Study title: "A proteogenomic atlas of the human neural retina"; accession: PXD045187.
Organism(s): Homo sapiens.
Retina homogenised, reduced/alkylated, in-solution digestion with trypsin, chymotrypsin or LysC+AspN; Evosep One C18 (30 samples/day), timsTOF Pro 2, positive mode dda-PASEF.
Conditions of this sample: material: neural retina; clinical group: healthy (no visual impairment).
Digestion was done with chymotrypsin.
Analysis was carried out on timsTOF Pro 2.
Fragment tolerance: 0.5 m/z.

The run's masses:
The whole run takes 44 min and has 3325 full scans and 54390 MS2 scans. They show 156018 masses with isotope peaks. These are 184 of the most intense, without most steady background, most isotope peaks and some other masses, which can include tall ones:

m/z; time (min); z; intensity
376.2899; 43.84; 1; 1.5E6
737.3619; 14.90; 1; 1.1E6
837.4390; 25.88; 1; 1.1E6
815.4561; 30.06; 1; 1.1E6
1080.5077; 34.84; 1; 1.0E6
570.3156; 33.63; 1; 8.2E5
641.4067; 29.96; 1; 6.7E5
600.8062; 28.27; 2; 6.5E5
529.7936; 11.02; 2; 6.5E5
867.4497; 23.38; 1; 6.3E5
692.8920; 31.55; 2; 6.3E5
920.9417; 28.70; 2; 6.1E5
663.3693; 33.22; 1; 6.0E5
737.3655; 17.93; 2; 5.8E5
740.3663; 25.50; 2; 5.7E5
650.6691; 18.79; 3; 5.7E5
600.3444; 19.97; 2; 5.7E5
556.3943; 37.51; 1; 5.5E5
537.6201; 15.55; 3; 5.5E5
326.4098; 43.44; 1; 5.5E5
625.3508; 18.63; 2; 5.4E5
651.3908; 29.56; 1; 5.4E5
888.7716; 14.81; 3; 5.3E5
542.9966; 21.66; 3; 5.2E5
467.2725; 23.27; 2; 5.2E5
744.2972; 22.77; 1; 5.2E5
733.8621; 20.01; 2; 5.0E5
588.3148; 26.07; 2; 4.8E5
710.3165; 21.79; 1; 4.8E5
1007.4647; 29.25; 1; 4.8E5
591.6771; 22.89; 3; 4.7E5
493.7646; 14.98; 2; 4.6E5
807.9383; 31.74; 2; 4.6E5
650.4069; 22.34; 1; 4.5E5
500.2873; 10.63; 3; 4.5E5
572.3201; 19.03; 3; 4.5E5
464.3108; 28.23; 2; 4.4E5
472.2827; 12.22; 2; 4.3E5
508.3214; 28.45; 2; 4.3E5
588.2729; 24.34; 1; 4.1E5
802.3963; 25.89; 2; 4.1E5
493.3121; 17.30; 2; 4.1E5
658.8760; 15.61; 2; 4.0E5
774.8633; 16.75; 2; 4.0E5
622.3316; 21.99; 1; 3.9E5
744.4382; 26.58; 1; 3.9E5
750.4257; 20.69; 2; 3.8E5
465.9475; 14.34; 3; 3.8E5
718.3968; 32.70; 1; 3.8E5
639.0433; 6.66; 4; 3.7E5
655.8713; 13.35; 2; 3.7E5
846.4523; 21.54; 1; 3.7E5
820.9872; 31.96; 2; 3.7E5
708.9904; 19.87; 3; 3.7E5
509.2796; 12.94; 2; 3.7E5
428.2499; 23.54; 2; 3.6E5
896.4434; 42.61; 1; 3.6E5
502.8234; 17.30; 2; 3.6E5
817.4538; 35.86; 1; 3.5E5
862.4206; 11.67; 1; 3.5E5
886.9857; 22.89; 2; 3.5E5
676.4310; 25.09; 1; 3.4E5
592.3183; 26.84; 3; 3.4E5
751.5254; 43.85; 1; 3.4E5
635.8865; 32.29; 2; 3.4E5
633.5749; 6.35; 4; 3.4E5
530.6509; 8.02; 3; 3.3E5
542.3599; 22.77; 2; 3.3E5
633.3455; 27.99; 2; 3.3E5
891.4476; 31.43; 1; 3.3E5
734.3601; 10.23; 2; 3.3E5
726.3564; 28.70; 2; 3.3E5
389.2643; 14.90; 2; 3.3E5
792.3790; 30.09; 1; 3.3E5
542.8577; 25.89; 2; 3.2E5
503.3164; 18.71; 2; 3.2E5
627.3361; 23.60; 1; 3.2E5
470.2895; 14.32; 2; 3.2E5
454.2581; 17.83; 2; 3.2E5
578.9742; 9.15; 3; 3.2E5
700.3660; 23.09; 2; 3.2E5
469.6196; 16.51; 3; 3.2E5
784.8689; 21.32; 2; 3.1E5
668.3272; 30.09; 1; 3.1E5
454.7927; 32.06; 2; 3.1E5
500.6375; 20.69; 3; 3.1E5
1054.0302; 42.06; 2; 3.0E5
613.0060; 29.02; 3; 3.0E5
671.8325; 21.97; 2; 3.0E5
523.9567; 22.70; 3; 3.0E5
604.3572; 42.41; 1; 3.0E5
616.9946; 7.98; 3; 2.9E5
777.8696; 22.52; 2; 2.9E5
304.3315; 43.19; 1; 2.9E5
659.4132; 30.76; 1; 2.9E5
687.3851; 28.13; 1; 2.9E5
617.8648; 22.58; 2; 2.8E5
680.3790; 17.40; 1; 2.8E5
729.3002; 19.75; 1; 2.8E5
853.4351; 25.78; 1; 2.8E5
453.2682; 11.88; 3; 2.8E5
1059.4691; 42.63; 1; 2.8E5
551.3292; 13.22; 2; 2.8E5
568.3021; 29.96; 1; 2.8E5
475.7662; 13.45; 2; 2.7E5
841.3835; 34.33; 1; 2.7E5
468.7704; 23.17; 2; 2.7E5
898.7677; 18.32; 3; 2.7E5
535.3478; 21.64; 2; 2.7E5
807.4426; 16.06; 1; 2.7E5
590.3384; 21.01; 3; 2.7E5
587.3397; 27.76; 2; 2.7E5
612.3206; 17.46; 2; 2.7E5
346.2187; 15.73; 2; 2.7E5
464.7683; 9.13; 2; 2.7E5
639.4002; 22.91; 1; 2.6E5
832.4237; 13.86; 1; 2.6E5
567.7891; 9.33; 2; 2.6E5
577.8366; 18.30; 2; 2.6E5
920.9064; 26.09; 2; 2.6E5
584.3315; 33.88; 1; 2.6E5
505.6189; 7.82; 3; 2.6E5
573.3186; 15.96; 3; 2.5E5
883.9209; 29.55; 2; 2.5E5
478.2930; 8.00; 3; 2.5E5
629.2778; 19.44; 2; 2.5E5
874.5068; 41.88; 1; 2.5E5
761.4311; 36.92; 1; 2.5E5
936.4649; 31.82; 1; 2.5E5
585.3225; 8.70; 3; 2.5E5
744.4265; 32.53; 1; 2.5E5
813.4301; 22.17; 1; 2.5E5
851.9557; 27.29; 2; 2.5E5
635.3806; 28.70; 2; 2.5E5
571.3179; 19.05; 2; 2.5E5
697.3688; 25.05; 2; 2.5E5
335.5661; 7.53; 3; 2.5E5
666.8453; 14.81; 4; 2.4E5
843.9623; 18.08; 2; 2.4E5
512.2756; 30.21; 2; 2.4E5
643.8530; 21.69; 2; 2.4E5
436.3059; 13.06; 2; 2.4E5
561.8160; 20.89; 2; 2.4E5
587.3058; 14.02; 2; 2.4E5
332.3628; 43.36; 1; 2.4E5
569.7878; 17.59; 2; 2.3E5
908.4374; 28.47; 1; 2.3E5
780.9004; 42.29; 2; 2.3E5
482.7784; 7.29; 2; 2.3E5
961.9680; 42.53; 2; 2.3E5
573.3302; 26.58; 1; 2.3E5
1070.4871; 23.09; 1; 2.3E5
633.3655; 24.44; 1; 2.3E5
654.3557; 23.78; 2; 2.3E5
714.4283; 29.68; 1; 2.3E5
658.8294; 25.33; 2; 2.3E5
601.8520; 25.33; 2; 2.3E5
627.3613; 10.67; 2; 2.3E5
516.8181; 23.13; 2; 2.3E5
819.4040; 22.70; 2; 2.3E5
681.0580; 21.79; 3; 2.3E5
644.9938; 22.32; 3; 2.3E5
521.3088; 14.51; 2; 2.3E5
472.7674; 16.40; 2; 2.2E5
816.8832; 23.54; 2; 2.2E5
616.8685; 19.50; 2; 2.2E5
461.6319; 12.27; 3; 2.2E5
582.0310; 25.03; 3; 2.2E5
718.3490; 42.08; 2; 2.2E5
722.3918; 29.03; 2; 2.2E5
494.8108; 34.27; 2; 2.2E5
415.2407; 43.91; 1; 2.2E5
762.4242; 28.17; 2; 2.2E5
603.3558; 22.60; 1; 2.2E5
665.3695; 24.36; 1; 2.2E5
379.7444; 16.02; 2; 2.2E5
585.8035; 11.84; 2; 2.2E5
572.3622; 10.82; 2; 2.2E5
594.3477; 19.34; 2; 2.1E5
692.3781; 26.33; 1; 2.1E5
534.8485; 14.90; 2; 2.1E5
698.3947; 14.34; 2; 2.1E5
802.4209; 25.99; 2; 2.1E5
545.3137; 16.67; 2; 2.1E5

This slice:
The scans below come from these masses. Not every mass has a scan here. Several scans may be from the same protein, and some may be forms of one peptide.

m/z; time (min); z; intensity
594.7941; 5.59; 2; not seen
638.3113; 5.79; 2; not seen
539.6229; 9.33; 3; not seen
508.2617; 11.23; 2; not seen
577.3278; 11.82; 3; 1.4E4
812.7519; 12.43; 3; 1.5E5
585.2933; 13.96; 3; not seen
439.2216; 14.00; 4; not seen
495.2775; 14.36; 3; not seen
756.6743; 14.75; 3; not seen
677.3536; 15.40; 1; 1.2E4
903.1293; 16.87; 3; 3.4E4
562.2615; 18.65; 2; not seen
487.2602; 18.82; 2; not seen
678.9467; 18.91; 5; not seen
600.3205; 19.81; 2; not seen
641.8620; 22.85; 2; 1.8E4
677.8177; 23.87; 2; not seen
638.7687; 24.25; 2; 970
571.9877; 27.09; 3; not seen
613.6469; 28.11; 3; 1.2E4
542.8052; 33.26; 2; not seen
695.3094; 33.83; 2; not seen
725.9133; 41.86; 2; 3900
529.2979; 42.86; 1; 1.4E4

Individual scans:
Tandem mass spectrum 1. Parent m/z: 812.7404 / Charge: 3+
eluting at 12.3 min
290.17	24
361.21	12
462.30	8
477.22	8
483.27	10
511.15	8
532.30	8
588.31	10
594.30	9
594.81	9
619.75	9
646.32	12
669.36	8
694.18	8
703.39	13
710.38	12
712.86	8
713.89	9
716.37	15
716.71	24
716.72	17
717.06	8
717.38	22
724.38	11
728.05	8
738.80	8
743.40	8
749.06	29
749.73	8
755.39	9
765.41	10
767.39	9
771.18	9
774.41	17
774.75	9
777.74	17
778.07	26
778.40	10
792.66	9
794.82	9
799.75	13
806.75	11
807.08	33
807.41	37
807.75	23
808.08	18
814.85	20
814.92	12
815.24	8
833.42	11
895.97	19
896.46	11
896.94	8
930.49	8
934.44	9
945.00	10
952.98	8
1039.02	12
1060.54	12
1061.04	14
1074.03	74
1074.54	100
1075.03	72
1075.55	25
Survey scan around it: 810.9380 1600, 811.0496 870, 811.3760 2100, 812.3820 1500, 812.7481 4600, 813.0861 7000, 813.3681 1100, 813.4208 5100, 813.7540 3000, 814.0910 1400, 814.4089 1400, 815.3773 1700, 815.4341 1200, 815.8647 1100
Peptide: DATHAERAIPVSREEKPTSAPSS, probability 0.90
Fragment assignments:
290.17: y3
361.21: y4
483.27: b9 2+
594.81: y11 2+
646.32: y7
767.39: b14 2+
774.41: y8
807.08: parent-H2O 3+
895.97: b16 2+
1074.54: b20 2+

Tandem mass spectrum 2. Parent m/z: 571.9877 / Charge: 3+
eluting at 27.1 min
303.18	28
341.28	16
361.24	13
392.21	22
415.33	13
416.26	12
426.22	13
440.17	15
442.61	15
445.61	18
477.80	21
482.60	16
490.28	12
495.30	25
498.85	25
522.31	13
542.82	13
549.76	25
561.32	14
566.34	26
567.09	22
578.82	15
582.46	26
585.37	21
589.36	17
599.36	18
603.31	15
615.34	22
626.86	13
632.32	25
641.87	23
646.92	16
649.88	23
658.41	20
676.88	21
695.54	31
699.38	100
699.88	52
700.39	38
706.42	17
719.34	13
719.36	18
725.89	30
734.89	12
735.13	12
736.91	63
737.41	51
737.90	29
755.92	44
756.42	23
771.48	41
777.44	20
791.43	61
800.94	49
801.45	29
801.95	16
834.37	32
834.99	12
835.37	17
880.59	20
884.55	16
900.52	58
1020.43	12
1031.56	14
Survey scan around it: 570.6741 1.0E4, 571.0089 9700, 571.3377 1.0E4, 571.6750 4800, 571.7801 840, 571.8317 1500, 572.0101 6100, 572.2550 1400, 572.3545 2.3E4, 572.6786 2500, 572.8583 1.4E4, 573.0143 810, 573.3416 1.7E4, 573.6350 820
Peptide: IKLKVIGQDSSEIHF, probability 0.99
Fragment assignments:
303.18: y2
416.26: y3
582.46: b5
585.37: b11 2+
632.32: y5
649.88: b12 2+
695.54: b6
706.42: b13 2+
719.36: y6
736.91: y13 2+
800.94: y14 2+
834.37: y7
880.59: b8

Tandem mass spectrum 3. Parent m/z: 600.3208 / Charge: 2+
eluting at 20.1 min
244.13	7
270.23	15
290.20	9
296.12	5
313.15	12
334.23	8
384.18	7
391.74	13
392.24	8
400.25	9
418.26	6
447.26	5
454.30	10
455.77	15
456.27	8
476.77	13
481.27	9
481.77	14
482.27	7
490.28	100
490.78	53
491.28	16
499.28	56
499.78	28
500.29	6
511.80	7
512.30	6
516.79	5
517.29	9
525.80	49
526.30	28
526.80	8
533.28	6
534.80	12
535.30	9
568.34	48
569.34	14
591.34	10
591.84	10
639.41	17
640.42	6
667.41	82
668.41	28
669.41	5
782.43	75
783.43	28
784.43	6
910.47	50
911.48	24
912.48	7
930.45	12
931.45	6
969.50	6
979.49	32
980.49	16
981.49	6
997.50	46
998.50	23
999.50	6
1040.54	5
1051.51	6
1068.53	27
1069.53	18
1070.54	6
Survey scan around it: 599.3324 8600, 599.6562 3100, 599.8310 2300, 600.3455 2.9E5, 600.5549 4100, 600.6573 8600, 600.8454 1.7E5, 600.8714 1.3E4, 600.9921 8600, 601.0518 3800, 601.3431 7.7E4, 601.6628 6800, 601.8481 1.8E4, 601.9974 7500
Peptide: RLPSNVDQSAL, probability 0.99
Fragment assignments:
270.23: b2
290.20: y3
334.23: b6 2+
391.74: b7 2+
400.25: y4-H2O
418.26: y4
454.30: b4
455.77: b8 2+
499.28: b9 2+
533.28: y5
534.80: b10 2+
568.34: b5
569.34: b5 isotope
591.34: parent-H2O 2+
639.41: a6
667.41: b6
668.41: b6 isotope
782.43: b7
783.43: b7 isotope
910.47: b8
911.48: b8 isotope
930.45: y9
931.45: y9 isotope
969.50: a9
979.49: b9-H2O
997.50: b9
998.50: b9 isotope
1040.54: a10
1051.51: b10-NH3
1068.53: b10
1069.53: b10 isotope

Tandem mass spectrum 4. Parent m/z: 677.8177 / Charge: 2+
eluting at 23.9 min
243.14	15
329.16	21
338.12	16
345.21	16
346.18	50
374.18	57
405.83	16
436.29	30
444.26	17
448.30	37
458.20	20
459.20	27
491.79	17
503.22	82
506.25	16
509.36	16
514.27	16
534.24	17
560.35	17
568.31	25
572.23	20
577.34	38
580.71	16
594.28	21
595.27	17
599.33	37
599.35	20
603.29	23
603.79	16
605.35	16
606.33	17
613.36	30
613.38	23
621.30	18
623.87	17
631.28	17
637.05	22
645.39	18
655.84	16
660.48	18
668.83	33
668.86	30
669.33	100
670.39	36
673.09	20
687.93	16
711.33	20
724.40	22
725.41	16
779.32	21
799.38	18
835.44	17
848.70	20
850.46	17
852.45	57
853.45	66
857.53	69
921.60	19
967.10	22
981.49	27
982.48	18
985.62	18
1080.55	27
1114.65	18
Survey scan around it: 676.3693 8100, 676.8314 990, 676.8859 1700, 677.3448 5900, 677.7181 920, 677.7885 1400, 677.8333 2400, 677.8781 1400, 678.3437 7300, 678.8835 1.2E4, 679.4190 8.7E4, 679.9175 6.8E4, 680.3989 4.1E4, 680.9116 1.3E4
Peptide: C(+57.02)NVEGAFESKTL, probability 0.99
Fragment assignments:
346.18: a3
374.18: b3
448.30: y4
503.22: b4
560.35: y5-NH3 or b5
577.34: y5
631.28: b6
668.83: parent-H2O 2+
724.40: y6
835.44: y8-NH3
852.45: y8
981.49: y9
982.48: y9 isotope
1080.55: y10

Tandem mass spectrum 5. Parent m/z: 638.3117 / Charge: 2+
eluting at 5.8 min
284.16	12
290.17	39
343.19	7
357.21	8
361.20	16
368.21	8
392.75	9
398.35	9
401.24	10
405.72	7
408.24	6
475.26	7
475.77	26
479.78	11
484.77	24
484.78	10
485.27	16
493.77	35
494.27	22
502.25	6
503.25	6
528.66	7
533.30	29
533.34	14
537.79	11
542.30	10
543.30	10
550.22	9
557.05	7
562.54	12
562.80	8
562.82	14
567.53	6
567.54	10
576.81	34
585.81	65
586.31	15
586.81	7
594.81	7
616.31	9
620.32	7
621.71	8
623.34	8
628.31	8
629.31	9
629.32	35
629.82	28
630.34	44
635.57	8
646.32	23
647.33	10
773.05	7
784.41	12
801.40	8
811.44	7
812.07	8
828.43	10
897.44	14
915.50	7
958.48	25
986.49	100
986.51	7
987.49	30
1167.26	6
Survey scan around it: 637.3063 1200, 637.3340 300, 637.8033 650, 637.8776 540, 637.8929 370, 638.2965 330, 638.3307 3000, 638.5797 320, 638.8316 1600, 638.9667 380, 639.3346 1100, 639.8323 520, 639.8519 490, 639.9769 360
Against scan 1, this peptide measures about 1160.59 Da lighter. The peaks in common include scan 1's y3, y4, y7 and y11 2+. Moved by the same mass, divided by the ion's charge: that scan's b20 2+ to 493.77 (b9 2+ here).
Peptide: SREEKPTSAPSS, probability 0.99
Fragment assignments:
290.17: y3
343.19: y4-H2O
361.20: y4
485.27: b4-NH3
493.77: b9 2+
502.25: b4
542.30: b10 2+
585.81: b11 2+ or y11-H2O 2+
594.81: y11 2+
628.31: y7-H2O
629.32: parent-H2O 2+
630.34: b5
646.32: y7
647.33: y7 isotope
811.44: b7-NH3
828.43: b7
897.44: b8-H2O
915.50: b8
958.48: a9
986.49: b9

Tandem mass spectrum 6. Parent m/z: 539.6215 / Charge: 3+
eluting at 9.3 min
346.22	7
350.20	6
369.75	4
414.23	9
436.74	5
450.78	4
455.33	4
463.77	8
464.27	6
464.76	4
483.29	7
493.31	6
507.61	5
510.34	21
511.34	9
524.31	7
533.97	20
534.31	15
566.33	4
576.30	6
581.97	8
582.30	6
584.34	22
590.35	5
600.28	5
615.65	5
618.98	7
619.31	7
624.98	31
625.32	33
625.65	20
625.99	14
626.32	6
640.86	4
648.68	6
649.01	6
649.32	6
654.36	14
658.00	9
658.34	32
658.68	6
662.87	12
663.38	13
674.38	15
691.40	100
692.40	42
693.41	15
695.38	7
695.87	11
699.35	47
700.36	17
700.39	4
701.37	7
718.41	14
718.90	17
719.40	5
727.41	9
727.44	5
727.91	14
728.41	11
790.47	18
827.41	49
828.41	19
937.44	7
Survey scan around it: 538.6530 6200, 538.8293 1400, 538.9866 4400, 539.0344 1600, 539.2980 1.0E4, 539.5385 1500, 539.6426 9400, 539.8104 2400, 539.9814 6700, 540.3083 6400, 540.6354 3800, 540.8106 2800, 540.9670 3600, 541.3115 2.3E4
Peptide: ARPGTTDQVPRQKY, probability 0.99
Fragment assignments:
346.22: y5 2+
350.20: b7 2+
414.23: b8 2+
463.77: b9 2+
483.29: b5
533.97: parent-H2O 3+
566.33: b6-H2O
576.30: y4-H2O
584.34: b6
590.35: b11 2+
654.36: b12 2+
674.38: y5-NH3
691.40: y5
692.40: y5 isotope
695.38: y12 2+
699.35: b7
700.36: b7 isotope
718.41: b13 2+
790.47: y6
827.41: b8
828.41: b8 isotope

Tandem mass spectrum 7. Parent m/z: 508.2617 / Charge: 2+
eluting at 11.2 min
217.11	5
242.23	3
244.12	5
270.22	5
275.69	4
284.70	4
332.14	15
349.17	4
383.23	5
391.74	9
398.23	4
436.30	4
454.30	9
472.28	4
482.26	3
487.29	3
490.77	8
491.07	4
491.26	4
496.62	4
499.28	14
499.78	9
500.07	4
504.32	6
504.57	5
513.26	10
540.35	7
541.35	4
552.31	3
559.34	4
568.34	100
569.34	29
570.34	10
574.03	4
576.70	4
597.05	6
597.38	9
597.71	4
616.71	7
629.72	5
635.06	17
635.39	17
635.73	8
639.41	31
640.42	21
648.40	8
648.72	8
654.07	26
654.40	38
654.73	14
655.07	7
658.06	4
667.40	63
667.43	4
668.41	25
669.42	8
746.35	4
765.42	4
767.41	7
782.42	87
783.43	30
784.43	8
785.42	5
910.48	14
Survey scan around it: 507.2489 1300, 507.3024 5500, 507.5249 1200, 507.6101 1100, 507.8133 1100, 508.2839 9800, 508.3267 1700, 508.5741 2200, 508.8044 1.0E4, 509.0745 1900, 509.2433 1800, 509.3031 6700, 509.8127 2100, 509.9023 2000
Against scan 3, the neutral mass is about 184.12 Da lighter. Recurring here: that scan's b2, b4, b5, b6, b7, b7 2+ and b8. Moved by the same mass: that scan's y9 to 746.35 (y7 here).
Peptide: RLPSNVDQS, probability 0.99
Fragment assignments:
217.11: y2-NH3
242.23: a2
270.22: b2
332.14: y3-NH3
391.74: b7 2+
436.30: b4-H2O
454.30: b4
499.28: parent-H2O 2+
540.35: a5
568.34: b5
569.34: b5 isotope
639.41: a6
667.40: b6
746.35: y7
765.42: b7-NH3
782.42: b7
783.43: b7 isotope
910.48: b8

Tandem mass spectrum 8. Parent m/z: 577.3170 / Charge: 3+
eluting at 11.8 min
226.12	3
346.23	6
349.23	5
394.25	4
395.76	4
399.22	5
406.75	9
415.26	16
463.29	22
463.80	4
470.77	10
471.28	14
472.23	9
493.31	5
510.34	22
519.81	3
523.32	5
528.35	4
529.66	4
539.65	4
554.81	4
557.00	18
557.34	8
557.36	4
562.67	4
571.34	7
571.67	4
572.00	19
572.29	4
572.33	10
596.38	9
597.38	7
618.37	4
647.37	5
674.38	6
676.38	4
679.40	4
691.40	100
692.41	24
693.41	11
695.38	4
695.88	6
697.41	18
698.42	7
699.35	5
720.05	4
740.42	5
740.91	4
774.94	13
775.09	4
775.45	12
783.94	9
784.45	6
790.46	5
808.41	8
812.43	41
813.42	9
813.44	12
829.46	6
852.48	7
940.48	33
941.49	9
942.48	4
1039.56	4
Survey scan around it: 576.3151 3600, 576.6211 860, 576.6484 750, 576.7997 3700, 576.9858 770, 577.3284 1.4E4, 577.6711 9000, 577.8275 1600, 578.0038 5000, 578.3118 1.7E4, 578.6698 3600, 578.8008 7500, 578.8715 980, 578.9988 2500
Relative to scan 6, this peptide measures about 113.09 Da heavier. Recurring here: that scan's y5, y5 2+, y6 and y12 2+. Moved by the same mass, divided by the ion's charge: scan 6's b5 to 596.38 (b6 here), b6 to 697.41 (b7 here), b7 to 812.43 (b8 here), b7 2+ to 406.75 (b8 2+ here), b8 to 940.48 (b9 here).
Peptide: LARPGTTDQVPRQKY, probability 0.99
Fragment assignments:
346.23: y5 2+
349.23: b7 2+
395.76: y6 2+
406.75: b8 2+
470.77: b9 2+
596.38: b6
618.37: y10 2+
674.38: y5-NH3
679.40: b7-H2O
691.40: y5
692.41: y5 isotope
695.38: y12 2+
697.41: b7
698.42: b7 isotope
774.94: b14 2+
790.46: y6
812.43: b8
813.42: b8 isotope
940.48: b9
941.49: b9 isotope
1039.56: b10

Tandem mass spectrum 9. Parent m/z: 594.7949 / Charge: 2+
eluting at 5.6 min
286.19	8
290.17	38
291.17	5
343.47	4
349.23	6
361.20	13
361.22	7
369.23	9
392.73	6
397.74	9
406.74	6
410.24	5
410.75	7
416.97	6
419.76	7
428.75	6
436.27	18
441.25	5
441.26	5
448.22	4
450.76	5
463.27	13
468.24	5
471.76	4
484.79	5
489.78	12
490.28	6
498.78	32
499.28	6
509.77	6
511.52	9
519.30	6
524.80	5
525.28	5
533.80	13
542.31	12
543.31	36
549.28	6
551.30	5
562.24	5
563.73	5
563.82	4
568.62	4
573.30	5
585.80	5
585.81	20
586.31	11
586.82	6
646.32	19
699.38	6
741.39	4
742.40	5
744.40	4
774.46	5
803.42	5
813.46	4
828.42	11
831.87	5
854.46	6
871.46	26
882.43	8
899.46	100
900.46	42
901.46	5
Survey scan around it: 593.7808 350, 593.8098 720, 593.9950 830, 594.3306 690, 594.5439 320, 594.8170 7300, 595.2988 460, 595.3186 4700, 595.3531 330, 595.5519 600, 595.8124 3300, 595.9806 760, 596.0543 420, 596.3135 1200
Relative to scan 5, this peptide measures about 87.03 Da lighter. The peaks in common include that scan's y3, y4 and y7. Moved by the same mass, divided by the ion's charge: scan 5's b5 to 543.31 (b4 here), b7 to 741.39 (b6 here), b8 to 828.42 (b7 here), b9 to 899.46 (b8 here), b10 2+ to 498.78 (b9 2+ here).
Peptide: REEKPTSAPSS, probability 0.99
Fragment assignments:
286.19: b2
290.17: y3
361.20: y4
448.22: y5
498.78: b9 2+
525.28: b4-H2O
542.31: b10 2+
543.31: b4
549.28: y6
585.81: parent-H2O 2+
646.32: y7
741.39: b6
774.46: y8
828.42: b7
871.46: a8
882.43: b8-NH3
899.46: b8
900.46: b8 isotope

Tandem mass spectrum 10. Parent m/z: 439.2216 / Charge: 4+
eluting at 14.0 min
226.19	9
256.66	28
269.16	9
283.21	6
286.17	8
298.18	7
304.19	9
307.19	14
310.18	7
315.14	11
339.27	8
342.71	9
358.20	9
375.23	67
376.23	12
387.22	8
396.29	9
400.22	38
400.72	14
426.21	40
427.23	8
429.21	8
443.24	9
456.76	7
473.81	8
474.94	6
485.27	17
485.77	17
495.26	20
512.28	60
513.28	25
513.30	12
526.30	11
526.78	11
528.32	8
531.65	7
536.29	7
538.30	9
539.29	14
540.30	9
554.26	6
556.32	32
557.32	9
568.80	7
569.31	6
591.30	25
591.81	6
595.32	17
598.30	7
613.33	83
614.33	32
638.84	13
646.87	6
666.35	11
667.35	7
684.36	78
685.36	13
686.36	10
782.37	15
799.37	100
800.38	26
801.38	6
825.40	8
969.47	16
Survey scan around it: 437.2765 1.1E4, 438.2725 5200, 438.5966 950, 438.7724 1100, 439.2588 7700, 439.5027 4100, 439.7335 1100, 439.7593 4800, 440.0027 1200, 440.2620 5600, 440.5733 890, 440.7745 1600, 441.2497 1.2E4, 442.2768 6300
Peptide: C(+57.02)GPKIQTGLDATHAER, probability 0.99
Fragment assignments:
256.66: y4 2+
286.17: y2-H2O
304.19: y2
307.19: y5 2+
315.14: b3
342.71: b6 2+ or y6 2+
358.20: y3-NH3
375.23: y3
376.23: y3 isotope
400.22: y11 3+ or y7 2+
426.21: b4-NH3
427.23: b4-NH3 isotope
443.24: b4
456.76: y8 2+
485.27: y9 2+
495.26: y4-NH3
512.28: y4
513.28: y4 isotope
526.78: b10-H2O 2+ or y10-H2O 2+
528.32: a5
538.30: b5-H2O
539.29: b5-NH3
556.32: b5
557.32: b5 isotope
595.32: y5-H2O
613.33: y5
614.33: y5 isotope
666.35: b6-H2O or y6-H2O
684.36: y6 or b6
782.37: y7-NH3
799.37: y7
800.38: y7 isotope
969.47: y9

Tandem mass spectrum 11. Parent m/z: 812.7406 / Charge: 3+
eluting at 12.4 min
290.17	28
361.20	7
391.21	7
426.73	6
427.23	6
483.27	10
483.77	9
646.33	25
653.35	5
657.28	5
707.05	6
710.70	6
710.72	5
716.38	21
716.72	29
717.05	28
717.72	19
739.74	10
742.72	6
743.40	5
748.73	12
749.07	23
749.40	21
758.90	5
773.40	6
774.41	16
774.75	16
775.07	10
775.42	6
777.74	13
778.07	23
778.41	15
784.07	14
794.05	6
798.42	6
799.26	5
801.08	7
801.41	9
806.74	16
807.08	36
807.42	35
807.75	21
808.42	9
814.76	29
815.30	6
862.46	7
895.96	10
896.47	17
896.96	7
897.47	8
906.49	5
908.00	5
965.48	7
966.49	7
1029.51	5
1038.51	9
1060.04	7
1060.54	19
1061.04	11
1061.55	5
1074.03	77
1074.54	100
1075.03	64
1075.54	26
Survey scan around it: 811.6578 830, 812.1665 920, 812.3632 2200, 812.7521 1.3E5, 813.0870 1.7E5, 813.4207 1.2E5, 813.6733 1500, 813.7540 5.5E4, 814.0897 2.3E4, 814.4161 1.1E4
The same precursor as scan 1 and at about the same time. Recurring here: that scan's b9 2+, b16 2+, b20 2+, y3, y4, y7 and y8.
Peptide: DATHAERAIPVSREEKPTSAPSS, probability 0.90
Fragment assignments:
290.17: y3
361.20: y4
426.73: b8 2+
483.27: b9 2+
646.33: y7
716.72: b20 3+
749.07: b21 3+
774.41: y8
778.07: b22 3+
784.07: y15-H2O 2+
807.08: parent-H2O 3+
895.96: b16 2+
906.49: y17 2+
965.48: b9
1038.51: b19 2+
1074.54: b20 2+

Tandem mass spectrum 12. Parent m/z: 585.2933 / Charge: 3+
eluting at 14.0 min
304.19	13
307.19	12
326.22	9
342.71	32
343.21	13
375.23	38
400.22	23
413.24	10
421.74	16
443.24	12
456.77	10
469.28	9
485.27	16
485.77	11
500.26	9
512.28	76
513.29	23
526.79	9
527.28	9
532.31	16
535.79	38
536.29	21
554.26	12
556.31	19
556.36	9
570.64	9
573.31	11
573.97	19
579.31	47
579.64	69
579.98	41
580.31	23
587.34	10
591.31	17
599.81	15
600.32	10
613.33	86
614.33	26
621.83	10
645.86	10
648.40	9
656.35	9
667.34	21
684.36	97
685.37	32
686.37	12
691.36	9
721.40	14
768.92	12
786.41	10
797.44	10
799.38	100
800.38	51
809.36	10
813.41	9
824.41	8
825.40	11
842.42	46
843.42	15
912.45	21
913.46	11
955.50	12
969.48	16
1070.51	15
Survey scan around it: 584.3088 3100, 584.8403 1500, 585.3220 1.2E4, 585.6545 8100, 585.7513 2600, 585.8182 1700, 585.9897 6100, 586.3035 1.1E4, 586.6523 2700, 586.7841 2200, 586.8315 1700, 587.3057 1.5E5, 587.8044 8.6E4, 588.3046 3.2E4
Same neutral mass as scan 10, in a different charge state and at about the same time. The peaks in common include scan 10's y3, y4, y5, y5 2+, y7, y8 2+, y9 and y9 2+.
Peptide: C(+57.02)GPKIQTGLDATHAER, probability 0.99
Fragment assignments:
304.19: y2
307.19: y5 2+
342.71: b6 2+ or y6 2+
375.23: y3
400.22: y7 2+ or y11 3+
421.74: b8 2+
443.24: b4
456.77: y8 2+
469.28: b9-H2O 2+
485.27: y9 2+
512.28: y4
513.29: y4 isotope
526.79: b10-H2O 2+ or y10-H2O 2+
535.79: y10 2+ or b10 2+
556.31: b5
579.64: parent-H2O 3+
599.81: y11 2+
613.33: y5
614.33: y5 isotope
621.83: b12 2+
656.35: y12 2+ or a6
667.34: b6-NH3 or y6-NH3
684.36: y6 or b6
768.92: y14 2+
797.44: y15 2+
799.38: y7
800.38: y7 isotope
824.41: b8-H2O
842.42: b8
843.42: b8 isotope
912.45: y8
913.46: y8 isotope
955.50: b9
969.48: y9
1070.51: y10 or b10

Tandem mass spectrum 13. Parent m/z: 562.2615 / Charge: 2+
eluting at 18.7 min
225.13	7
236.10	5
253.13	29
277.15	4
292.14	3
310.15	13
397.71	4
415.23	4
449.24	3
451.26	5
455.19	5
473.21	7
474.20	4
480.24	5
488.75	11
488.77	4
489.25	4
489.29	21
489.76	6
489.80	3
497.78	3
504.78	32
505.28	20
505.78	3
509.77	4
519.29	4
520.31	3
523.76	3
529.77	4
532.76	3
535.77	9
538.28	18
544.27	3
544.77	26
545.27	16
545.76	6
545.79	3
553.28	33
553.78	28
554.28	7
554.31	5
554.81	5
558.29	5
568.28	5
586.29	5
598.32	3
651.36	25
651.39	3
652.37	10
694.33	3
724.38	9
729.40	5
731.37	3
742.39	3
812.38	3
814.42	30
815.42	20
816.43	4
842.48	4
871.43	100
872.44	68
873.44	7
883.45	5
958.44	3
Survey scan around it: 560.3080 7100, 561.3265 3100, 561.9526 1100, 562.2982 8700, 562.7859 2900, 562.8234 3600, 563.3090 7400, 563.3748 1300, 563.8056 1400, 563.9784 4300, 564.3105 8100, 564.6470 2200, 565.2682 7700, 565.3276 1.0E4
Peptide: DHGYISREF, probability 0.99
Fragment assignments:
225.13: a2
253.13: b2
277.15: y2-H2O
292.14: b3-H2O
310.15: b3
451.26: y3
455.19: b4-H2O
473.21: b4
504.78: y8 2+
538.28: y4
553.28: parent-H2O 2+
558.29: a5
568.28: b5-H2O
586.29: b5
651.36: y5
812.38: b7-NH3
814.42: y6
815.42: y6 isotope
871.43: y7
872.44: y7 isotope
958.44: b8

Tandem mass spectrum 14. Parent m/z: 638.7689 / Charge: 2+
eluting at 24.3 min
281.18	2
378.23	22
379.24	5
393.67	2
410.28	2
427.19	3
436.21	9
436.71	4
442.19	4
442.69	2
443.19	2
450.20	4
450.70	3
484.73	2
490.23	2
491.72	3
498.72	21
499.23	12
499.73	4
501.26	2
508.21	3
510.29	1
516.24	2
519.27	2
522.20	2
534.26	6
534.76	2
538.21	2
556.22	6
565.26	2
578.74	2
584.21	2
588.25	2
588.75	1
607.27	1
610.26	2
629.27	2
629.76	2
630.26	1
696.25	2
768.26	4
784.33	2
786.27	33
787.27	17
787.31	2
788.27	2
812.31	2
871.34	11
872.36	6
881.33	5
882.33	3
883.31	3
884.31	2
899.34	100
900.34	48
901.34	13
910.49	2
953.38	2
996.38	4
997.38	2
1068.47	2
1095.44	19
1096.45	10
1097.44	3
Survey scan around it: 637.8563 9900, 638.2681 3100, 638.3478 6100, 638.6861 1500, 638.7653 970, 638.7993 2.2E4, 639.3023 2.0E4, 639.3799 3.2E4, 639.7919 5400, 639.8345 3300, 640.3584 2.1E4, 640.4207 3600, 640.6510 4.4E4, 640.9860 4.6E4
Peptide: DSSHEDDLPVY, probability 0.99
Fragment assignments:
281.18: y2
378.23: y3
379.24: y3 isotope
427.19: b4
498.72: b9 2+
556.22: b5
629.76: parent-H2O 2+
768.26: b7-H2O
786.27: b7
787.27: b7 isotope
871.34: a8
881.33: b8-H2O
882.33: b8-H2O isotope
899.34: b8
900.34: b8 isotope
996.38: b9
997.38: b9 isotope
1095.44: b10
1096.45: b10 isotope

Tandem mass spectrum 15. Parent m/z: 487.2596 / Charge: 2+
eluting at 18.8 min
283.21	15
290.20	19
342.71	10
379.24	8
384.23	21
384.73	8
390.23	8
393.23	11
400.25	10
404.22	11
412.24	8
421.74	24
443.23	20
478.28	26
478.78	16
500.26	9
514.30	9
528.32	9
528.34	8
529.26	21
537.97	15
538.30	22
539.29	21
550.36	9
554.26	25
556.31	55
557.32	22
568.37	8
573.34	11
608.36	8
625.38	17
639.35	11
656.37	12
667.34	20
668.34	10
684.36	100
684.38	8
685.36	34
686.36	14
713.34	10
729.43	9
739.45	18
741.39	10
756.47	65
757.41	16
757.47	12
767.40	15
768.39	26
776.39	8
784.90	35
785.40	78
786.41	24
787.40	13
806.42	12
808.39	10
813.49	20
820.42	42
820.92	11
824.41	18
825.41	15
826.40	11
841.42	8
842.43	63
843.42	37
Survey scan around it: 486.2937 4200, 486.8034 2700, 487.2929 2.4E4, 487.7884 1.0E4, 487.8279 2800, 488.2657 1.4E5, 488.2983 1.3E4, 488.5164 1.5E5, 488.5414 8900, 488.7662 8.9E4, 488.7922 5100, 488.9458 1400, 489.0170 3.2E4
Against scan 12, the neutral mass is about 780.35 Da lighter. Shared peaks include that scan's b4, b5 and b8.
Peptide: C(+57.02)GPKIQTGL, probability 0.99
Fragment assignments:
290.20: y3
400.25: y4-H2O
443.23: b4
478.28: parent-H2O 2+
514.30: y5-NH3
528.34: a5
538.30: b5-H2O
556.31: b5
557.32: b5 isotope
667.34: b6-NH3
668.34: b6-NH3 isotope
684.36: b6
739.45: y7-NH3
756.47: y7
757.41: y7 isotope
767.40: b7-H2O
768.39: b7-NH3
785.40: b7
786.41: b7 isotope
813.49: y8
824.41: b8-H2O
842.43: b8
843.42: b8 isotope

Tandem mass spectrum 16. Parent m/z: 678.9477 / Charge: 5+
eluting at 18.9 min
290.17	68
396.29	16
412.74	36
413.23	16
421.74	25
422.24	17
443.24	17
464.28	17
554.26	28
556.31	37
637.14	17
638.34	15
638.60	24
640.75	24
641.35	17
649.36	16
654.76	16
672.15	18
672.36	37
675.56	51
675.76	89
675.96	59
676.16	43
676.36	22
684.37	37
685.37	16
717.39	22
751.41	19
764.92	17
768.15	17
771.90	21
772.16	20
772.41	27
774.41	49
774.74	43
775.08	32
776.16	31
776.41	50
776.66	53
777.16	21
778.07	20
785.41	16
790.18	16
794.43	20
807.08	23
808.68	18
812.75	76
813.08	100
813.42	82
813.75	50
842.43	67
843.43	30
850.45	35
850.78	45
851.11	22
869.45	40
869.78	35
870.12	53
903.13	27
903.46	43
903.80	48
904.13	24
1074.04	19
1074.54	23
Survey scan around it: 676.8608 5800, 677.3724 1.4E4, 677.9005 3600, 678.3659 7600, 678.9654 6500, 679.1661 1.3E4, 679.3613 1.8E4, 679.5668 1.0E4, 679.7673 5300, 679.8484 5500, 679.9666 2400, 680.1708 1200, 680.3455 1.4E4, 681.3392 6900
Relative to scan 12, this peptide measures about 1636.84 Da heavier. The peaks in common include scan 12's b4, b5, b8 and b8 2+.
Peptide: C(+57.02)GPKIQTGLDATHAERAIPVSREEKPTSAPSS, probability 0.90
Fragment assignments:
290.17: y3
421.74: b8 2+
443.24: b4
556.31: b5
675.76: parent-H2O 5+
684.37: b6
685.37: b6 isotope
774.41: y8
774.74: y22 3+
785.41: b7
813.08: y23 3+
842.43: b8
843.43: b8 isotope
850.78: y24 3+
869.78: y25 3+
903.46: y9

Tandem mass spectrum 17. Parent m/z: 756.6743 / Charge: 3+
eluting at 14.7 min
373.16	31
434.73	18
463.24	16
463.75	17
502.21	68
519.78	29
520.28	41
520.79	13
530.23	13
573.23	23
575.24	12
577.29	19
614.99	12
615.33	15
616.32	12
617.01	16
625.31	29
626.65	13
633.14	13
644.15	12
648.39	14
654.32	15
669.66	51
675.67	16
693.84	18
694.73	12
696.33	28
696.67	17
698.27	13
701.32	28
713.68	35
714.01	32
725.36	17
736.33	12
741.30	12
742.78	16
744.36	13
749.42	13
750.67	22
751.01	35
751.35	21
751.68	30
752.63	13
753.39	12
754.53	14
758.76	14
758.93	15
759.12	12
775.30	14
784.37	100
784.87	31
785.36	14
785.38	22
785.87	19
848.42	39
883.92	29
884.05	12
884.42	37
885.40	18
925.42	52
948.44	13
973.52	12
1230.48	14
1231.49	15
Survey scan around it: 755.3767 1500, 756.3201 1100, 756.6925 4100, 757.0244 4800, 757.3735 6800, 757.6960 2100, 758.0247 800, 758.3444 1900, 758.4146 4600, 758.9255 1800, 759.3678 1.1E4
Peptide: (+42.01)-SDQEAKPSTEDLGDKKEGEY, probability 0.99
Fragment assignments:
373.16: b3
463.24: y8 2+
502.21: b4
519.78: y9 2+
573.23: b5
577.29: y10 2+
625.31: y5
701.32: b6
713.68: y19 3+
749.42: b14-H2O 2+
751.01: parent-H2O 3+
753.39: y6
784.37: y14 2+
848.42: y15 2+
884.42: y16 2+
925.42: y8
948.44: y17 2+
1230.48: b11

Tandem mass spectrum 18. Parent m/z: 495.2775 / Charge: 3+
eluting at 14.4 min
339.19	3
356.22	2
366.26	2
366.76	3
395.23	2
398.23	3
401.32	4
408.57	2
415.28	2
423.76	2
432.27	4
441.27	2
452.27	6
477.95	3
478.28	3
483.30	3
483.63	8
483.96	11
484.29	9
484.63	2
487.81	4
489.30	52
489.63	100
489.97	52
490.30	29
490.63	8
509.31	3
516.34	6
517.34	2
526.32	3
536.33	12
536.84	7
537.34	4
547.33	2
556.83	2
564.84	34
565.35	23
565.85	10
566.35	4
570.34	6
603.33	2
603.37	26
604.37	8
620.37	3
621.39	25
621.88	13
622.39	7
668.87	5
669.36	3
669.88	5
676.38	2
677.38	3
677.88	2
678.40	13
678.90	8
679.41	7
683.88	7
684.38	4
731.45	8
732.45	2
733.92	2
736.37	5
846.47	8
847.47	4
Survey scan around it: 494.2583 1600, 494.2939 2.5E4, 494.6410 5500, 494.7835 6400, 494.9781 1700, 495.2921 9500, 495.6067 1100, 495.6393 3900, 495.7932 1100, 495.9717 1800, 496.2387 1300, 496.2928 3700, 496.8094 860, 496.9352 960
Peptide: QNLGPKDKSDRLL, probability 0.99
Fragment assignments:
356.22: b3
401.32: y3
489.63: parent-H2O 3+
516.34: y4
517.34: y4 isotope
536.33: y9 2+
564.84: y10 2+
603.37: y5
604.37: y5 isotope
621.39: y11 2+
678.40: y12 2+
731.45: y6
732.45: y6 isotope
846.47: y7
847.47: y7 isotope

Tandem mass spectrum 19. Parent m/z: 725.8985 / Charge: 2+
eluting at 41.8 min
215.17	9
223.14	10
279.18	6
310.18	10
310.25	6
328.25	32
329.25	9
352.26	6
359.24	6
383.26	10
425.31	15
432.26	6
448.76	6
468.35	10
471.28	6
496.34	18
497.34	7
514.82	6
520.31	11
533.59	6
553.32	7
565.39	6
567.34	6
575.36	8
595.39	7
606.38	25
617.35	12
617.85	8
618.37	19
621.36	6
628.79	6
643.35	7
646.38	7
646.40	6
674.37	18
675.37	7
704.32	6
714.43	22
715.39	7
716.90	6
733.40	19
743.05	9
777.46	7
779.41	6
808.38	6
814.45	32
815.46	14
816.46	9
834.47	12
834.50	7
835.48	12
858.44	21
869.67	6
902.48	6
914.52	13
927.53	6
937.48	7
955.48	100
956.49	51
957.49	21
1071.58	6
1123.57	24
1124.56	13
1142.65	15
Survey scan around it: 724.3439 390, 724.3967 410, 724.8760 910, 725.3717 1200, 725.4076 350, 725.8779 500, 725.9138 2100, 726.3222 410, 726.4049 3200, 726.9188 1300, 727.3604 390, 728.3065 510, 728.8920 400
Peptide: TLLPAPPSGPPISGF, probability 0.99
Fragment assignments:
215.17: b2
223.14: y2
310.18: y3
328.25: b3
425.31: b4
468.35: a5
496.34: b5
497.34: b5 isotope
520.31: y5
565.39: a6
575.36: b6-H2O
617.35: y6
674.37: y7
675.37: y7 isotope
716.90: parent-H2O 2+
777.46: b8
834.47: b9
858.44: y9
937.48: y10-H2O
955.48: y10
956.49: y10 isotope
1123.57: y12
1124.56: y12 isotope

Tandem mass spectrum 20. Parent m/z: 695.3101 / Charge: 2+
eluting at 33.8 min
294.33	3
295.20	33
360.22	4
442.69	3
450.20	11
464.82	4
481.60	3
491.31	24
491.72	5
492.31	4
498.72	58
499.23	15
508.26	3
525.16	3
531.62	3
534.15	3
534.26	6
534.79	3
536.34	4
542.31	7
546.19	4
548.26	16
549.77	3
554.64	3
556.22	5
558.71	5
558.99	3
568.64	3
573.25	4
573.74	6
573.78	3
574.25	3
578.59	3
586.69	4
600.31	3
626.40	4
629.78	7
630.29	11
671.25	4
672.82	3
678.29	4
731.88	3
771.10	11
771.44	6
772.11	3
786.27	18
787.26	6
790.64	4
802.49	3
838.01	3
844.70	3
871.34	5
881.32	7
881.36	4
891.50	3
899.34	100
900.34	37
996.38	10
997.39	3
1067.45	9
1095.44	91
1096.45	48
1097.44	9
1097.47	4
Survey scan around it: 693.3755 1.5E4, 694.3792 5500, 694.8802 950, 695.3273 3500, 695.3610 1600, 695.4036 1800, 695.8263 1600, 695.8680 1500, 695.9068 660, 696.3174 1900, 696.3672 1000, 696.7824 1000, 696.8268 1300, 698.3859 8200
Compared with scan 14, this peptide measures about 113.08 Da heavier. The peaks in common include scan 14's b5, b7, b8, b9, b9 2+ and b10. Shifted by that mass: scan 14's y3 to 491.31 (y4 here).
Peptide: DSSHEDDLPVYL, probability 0.99
Fragment assignments:
295.20: y2
450.20: b8 2+
491.31: y4
498.72: b9 2+
548.26: b10 2+
556.22: b5
671.25: b6
786.27: b7
787.26: b7 isotope
871.34: a8
881.32: b8-H2O
899.34: b8
900.34: b8 isotope
996.38: b9
997.39: b9 isotope
1067.45: a10
1095.44: b10
1096.45: b10 isotope

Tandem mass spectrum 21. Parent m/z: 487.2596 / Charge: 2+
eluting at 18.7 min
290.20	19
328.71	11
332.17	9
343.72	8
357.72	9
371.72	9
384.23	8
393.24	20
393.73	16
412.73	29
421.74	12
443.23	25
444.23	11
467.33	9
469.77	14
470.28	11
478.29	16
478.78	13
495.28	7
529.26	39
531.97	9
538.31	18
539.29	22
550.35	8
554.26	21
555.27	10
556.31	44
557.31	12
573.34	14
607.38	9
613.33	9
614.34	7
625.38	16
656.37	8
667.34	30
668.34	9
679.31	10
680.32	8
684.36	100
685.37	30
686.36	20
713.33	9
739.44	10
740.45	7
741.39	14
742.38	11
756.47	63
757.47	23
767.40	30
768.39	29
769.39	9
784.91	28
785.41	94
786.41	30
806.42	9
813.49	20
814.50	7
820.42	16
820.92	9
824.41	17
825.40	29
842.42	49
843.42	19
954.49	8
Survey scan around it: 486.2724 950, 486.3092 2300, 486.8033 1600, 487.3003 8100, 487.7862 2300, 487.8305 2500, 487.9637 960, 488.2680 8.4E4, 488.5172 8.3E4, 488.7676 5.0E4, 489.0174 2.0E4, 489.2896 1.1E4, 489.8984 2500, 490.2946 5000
The same precursor as scan 15 and at about the same time. Recurring here: scan 15's b4, b5, b6, b7, b8, y3, y7 and y8.
Peptide: C(+57.02)GPKIQTGL, probability 0.99
Fragment assignments:
290.20: y3
384.23: b7-H2O 2+
443.23: b4
478.29: parent-H2O 2+
538.31: b5-H2O
539.29: b5-NH3
556.31: b5
557.31: b5 isotope
667.34: b6-NH3
668.34: b6-NH3 isotope
684.36: b6
685.37: b6 isotope
739.44: y7-NH3
756.47: y7
757.47: y7 isotope
767.40: b7-H2O
785.41: b7
786.41: b7 isotope
813.49: y8
824.41: b8-H2O
825.40: b8-NH3
842.42: b8
843.42: b8 isotope

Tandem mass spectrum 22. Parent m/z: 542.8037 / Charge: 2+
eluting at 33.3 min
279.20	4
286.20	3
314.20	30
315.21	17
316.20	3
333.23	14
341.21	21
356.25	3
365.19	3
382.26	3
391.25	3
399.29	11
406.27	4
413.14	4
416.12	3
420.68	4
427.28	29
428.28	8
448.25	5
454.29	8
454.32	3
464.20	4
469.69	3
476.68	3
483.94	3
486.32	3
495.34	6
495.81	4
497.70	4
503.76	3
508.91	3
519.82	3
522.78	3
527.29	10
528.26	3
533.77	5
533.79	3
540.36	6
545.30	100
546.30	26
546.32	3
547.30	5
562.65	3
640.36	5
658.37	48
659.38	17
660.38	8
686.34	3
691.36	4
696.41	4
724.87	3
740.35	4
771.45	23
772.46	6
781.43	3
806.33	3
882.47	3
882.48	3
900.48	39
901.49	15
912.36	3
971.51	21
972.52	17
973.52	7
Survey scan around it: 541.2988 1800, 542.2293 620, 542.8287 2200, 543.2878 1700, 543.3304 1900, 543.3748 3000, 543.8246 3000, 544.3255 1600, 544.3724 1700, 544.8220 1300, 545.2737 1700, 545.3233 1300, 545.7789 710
Peptide: IAELLPDKW, probability 0.99
Fragment assignments:
286.20: a3
314.20: b3
333.23: y2
399.29: a4
427.28: b4
428.28: b4 isotope
448.25: y3
527.29: y4-H2O
540.36: b5
545.30: y4
546.30: y4 isotope
640.36: y5-H2O
658.37: y5
659.38: y5 isotope
771.45: y6
772.46: y6 isotope
882.47: y7-H2O
900.48: y7
901.49: y7 isotope
971.51: y8

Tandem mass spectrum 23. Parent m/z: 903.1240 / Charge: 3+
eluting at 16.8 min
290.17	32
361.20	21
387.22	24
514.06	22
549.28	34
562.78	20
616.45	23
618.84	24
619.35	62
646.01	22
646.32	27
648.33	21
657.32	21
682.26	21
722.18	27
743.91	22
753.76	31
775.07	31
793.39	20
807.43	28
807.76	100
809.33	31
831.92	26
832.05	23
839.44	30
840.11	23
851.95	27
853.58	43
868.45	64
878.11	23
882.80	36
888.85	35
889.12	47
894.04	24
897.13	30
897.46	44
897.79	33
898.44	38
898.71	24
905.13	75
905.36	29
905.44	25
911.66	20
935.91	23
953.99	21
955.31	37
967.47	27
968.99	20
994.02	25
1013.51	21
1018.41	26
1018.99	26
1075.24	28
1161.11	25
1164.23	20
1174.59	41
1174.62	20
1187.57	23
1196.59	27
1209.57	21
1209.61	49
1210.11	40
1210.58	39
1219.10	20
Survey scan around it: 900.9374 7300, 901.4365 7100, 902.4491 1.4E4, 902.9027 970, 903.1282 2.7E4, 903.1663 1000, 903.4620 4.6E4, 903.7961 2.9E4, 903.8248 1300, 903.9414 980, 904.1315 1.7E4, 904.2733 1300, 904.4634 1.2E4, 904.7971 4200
Against scan 11, the neutral mass is about 271.15 Da heavier. Recurring here: that scan's y3, y4 and y7. Moved by the same mass, divided by the ion's charge: scan 11's b9 2+ to 618.84 (b12 2+ here), b19 2+ to 1174.59 (b22 2+ here), b21 3+ to 839.44 (b24 3+ here).
Peptide: TGLDATHAERAIPVSREEKPTSAPSS, probability 0.90
Fragment assignments:
290.17: y3
361.20: y4
387.22: b4
549.28: y6
618.84: b12 2+
646.32: y7
793.39: y15 2+
839.44: b24 3+
868.45: b25 3+ or a9
894.04: b17-H2O 2+
897.46: parent-H2O 3+
967.47: b18 2+
1075.24: y20 2+
1161.11: y22 2+
1174.59: b22 2+
1209.61: b23 2+
1219.10: y23 2+

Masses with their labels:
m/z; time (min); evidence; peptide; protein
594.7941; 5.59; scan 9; REEKPTSAPSS; CRYAA
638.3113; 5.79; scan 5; SREEKPTSAPSS; CRYAA
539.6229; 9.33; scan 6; ARPGTTDQVPRQKY; DPYSL3
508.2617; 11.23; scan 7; RLPSNVDQS; CRYAA
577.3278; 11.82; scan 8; LARPGTTDQVPRQKY; DPYSL3
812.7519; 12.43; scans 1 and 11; DATHAERAIPVSREEKPTSAPSS; CRYAA
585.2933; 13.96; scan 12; C(+57.02)GPKIQTGLDATHAER; CRYAA
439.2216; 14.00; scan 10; C(+57.02)GPKIQTGLDATHAER; CRYAA
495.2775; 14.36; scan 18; QNLGPKDKSDRLL; DPYSL3
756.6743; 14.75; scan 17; (+42.01)-SDQEAKPSTEDLGDKKEGEY; SUMO1
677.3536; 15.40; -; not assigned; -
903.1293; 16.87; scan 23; TGLDATHAERAIPVSREEKPTSAPSS; CRYAA
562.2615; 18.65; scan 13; DHGYISREF; CRYAA
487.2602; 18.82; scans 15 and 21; C(+57.02)GPKIQTGL; CRYAA
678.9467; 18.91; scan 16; C(+57.02)GPKIQTGLDATHAERAIPVSREEKPTSAPSS; CRYAA
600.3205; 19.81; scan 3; RLPSNVDQSAL; CRYAA
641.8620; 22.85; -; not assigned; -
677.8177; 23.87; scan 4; C(+57.02)NVEGAFESKTL; DPYSL3
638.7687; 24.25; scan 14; DSSHEDDLPVY; DPYSL3
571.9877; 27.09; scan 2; IKLKVIGQDSSEIHF; SUMO1
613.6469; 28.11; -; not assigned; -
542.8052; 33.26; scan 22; IAELLPDKW; PRRC1
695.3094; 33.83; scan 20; DSSHEDDLPVYL; DPYSL3
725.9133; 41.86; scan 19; TLLPAPPSGPPISGF; PRRC1
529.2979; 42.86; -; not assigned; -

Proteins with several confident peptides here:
- Scans 1, 3, 5, 7, 9, 10, 11, 12, 13, 15, 16, 21 and 23: 10 peptides of Alpha-crystallin A chain (CRYAA, P02489). These scans cover residues 106-114, 119-129 and 142-173 of its 173 residues.
- Scans 2 and 17: 2 peptides of Small ubiquitin-related modifier 1 (SUMO1, P63165). These scans cover residues 2-36 of its 101 residues.
- Scans 4, 6, 8, 14, 18 and 20: 6 peptides of Isoform LCRMP-4 of Dihydropyrimidinase-related protein 3 (DPYSL3, Q14195-2). These scans cover residues 9-34, 39-50 and 120-132 of its 684 residues.
- Scans 19 and 22: 2 peptides of Protein PRRC1 (PRRC1, Q96M27). These scans cover residues 119-133 and 335-343 of its 445 residues.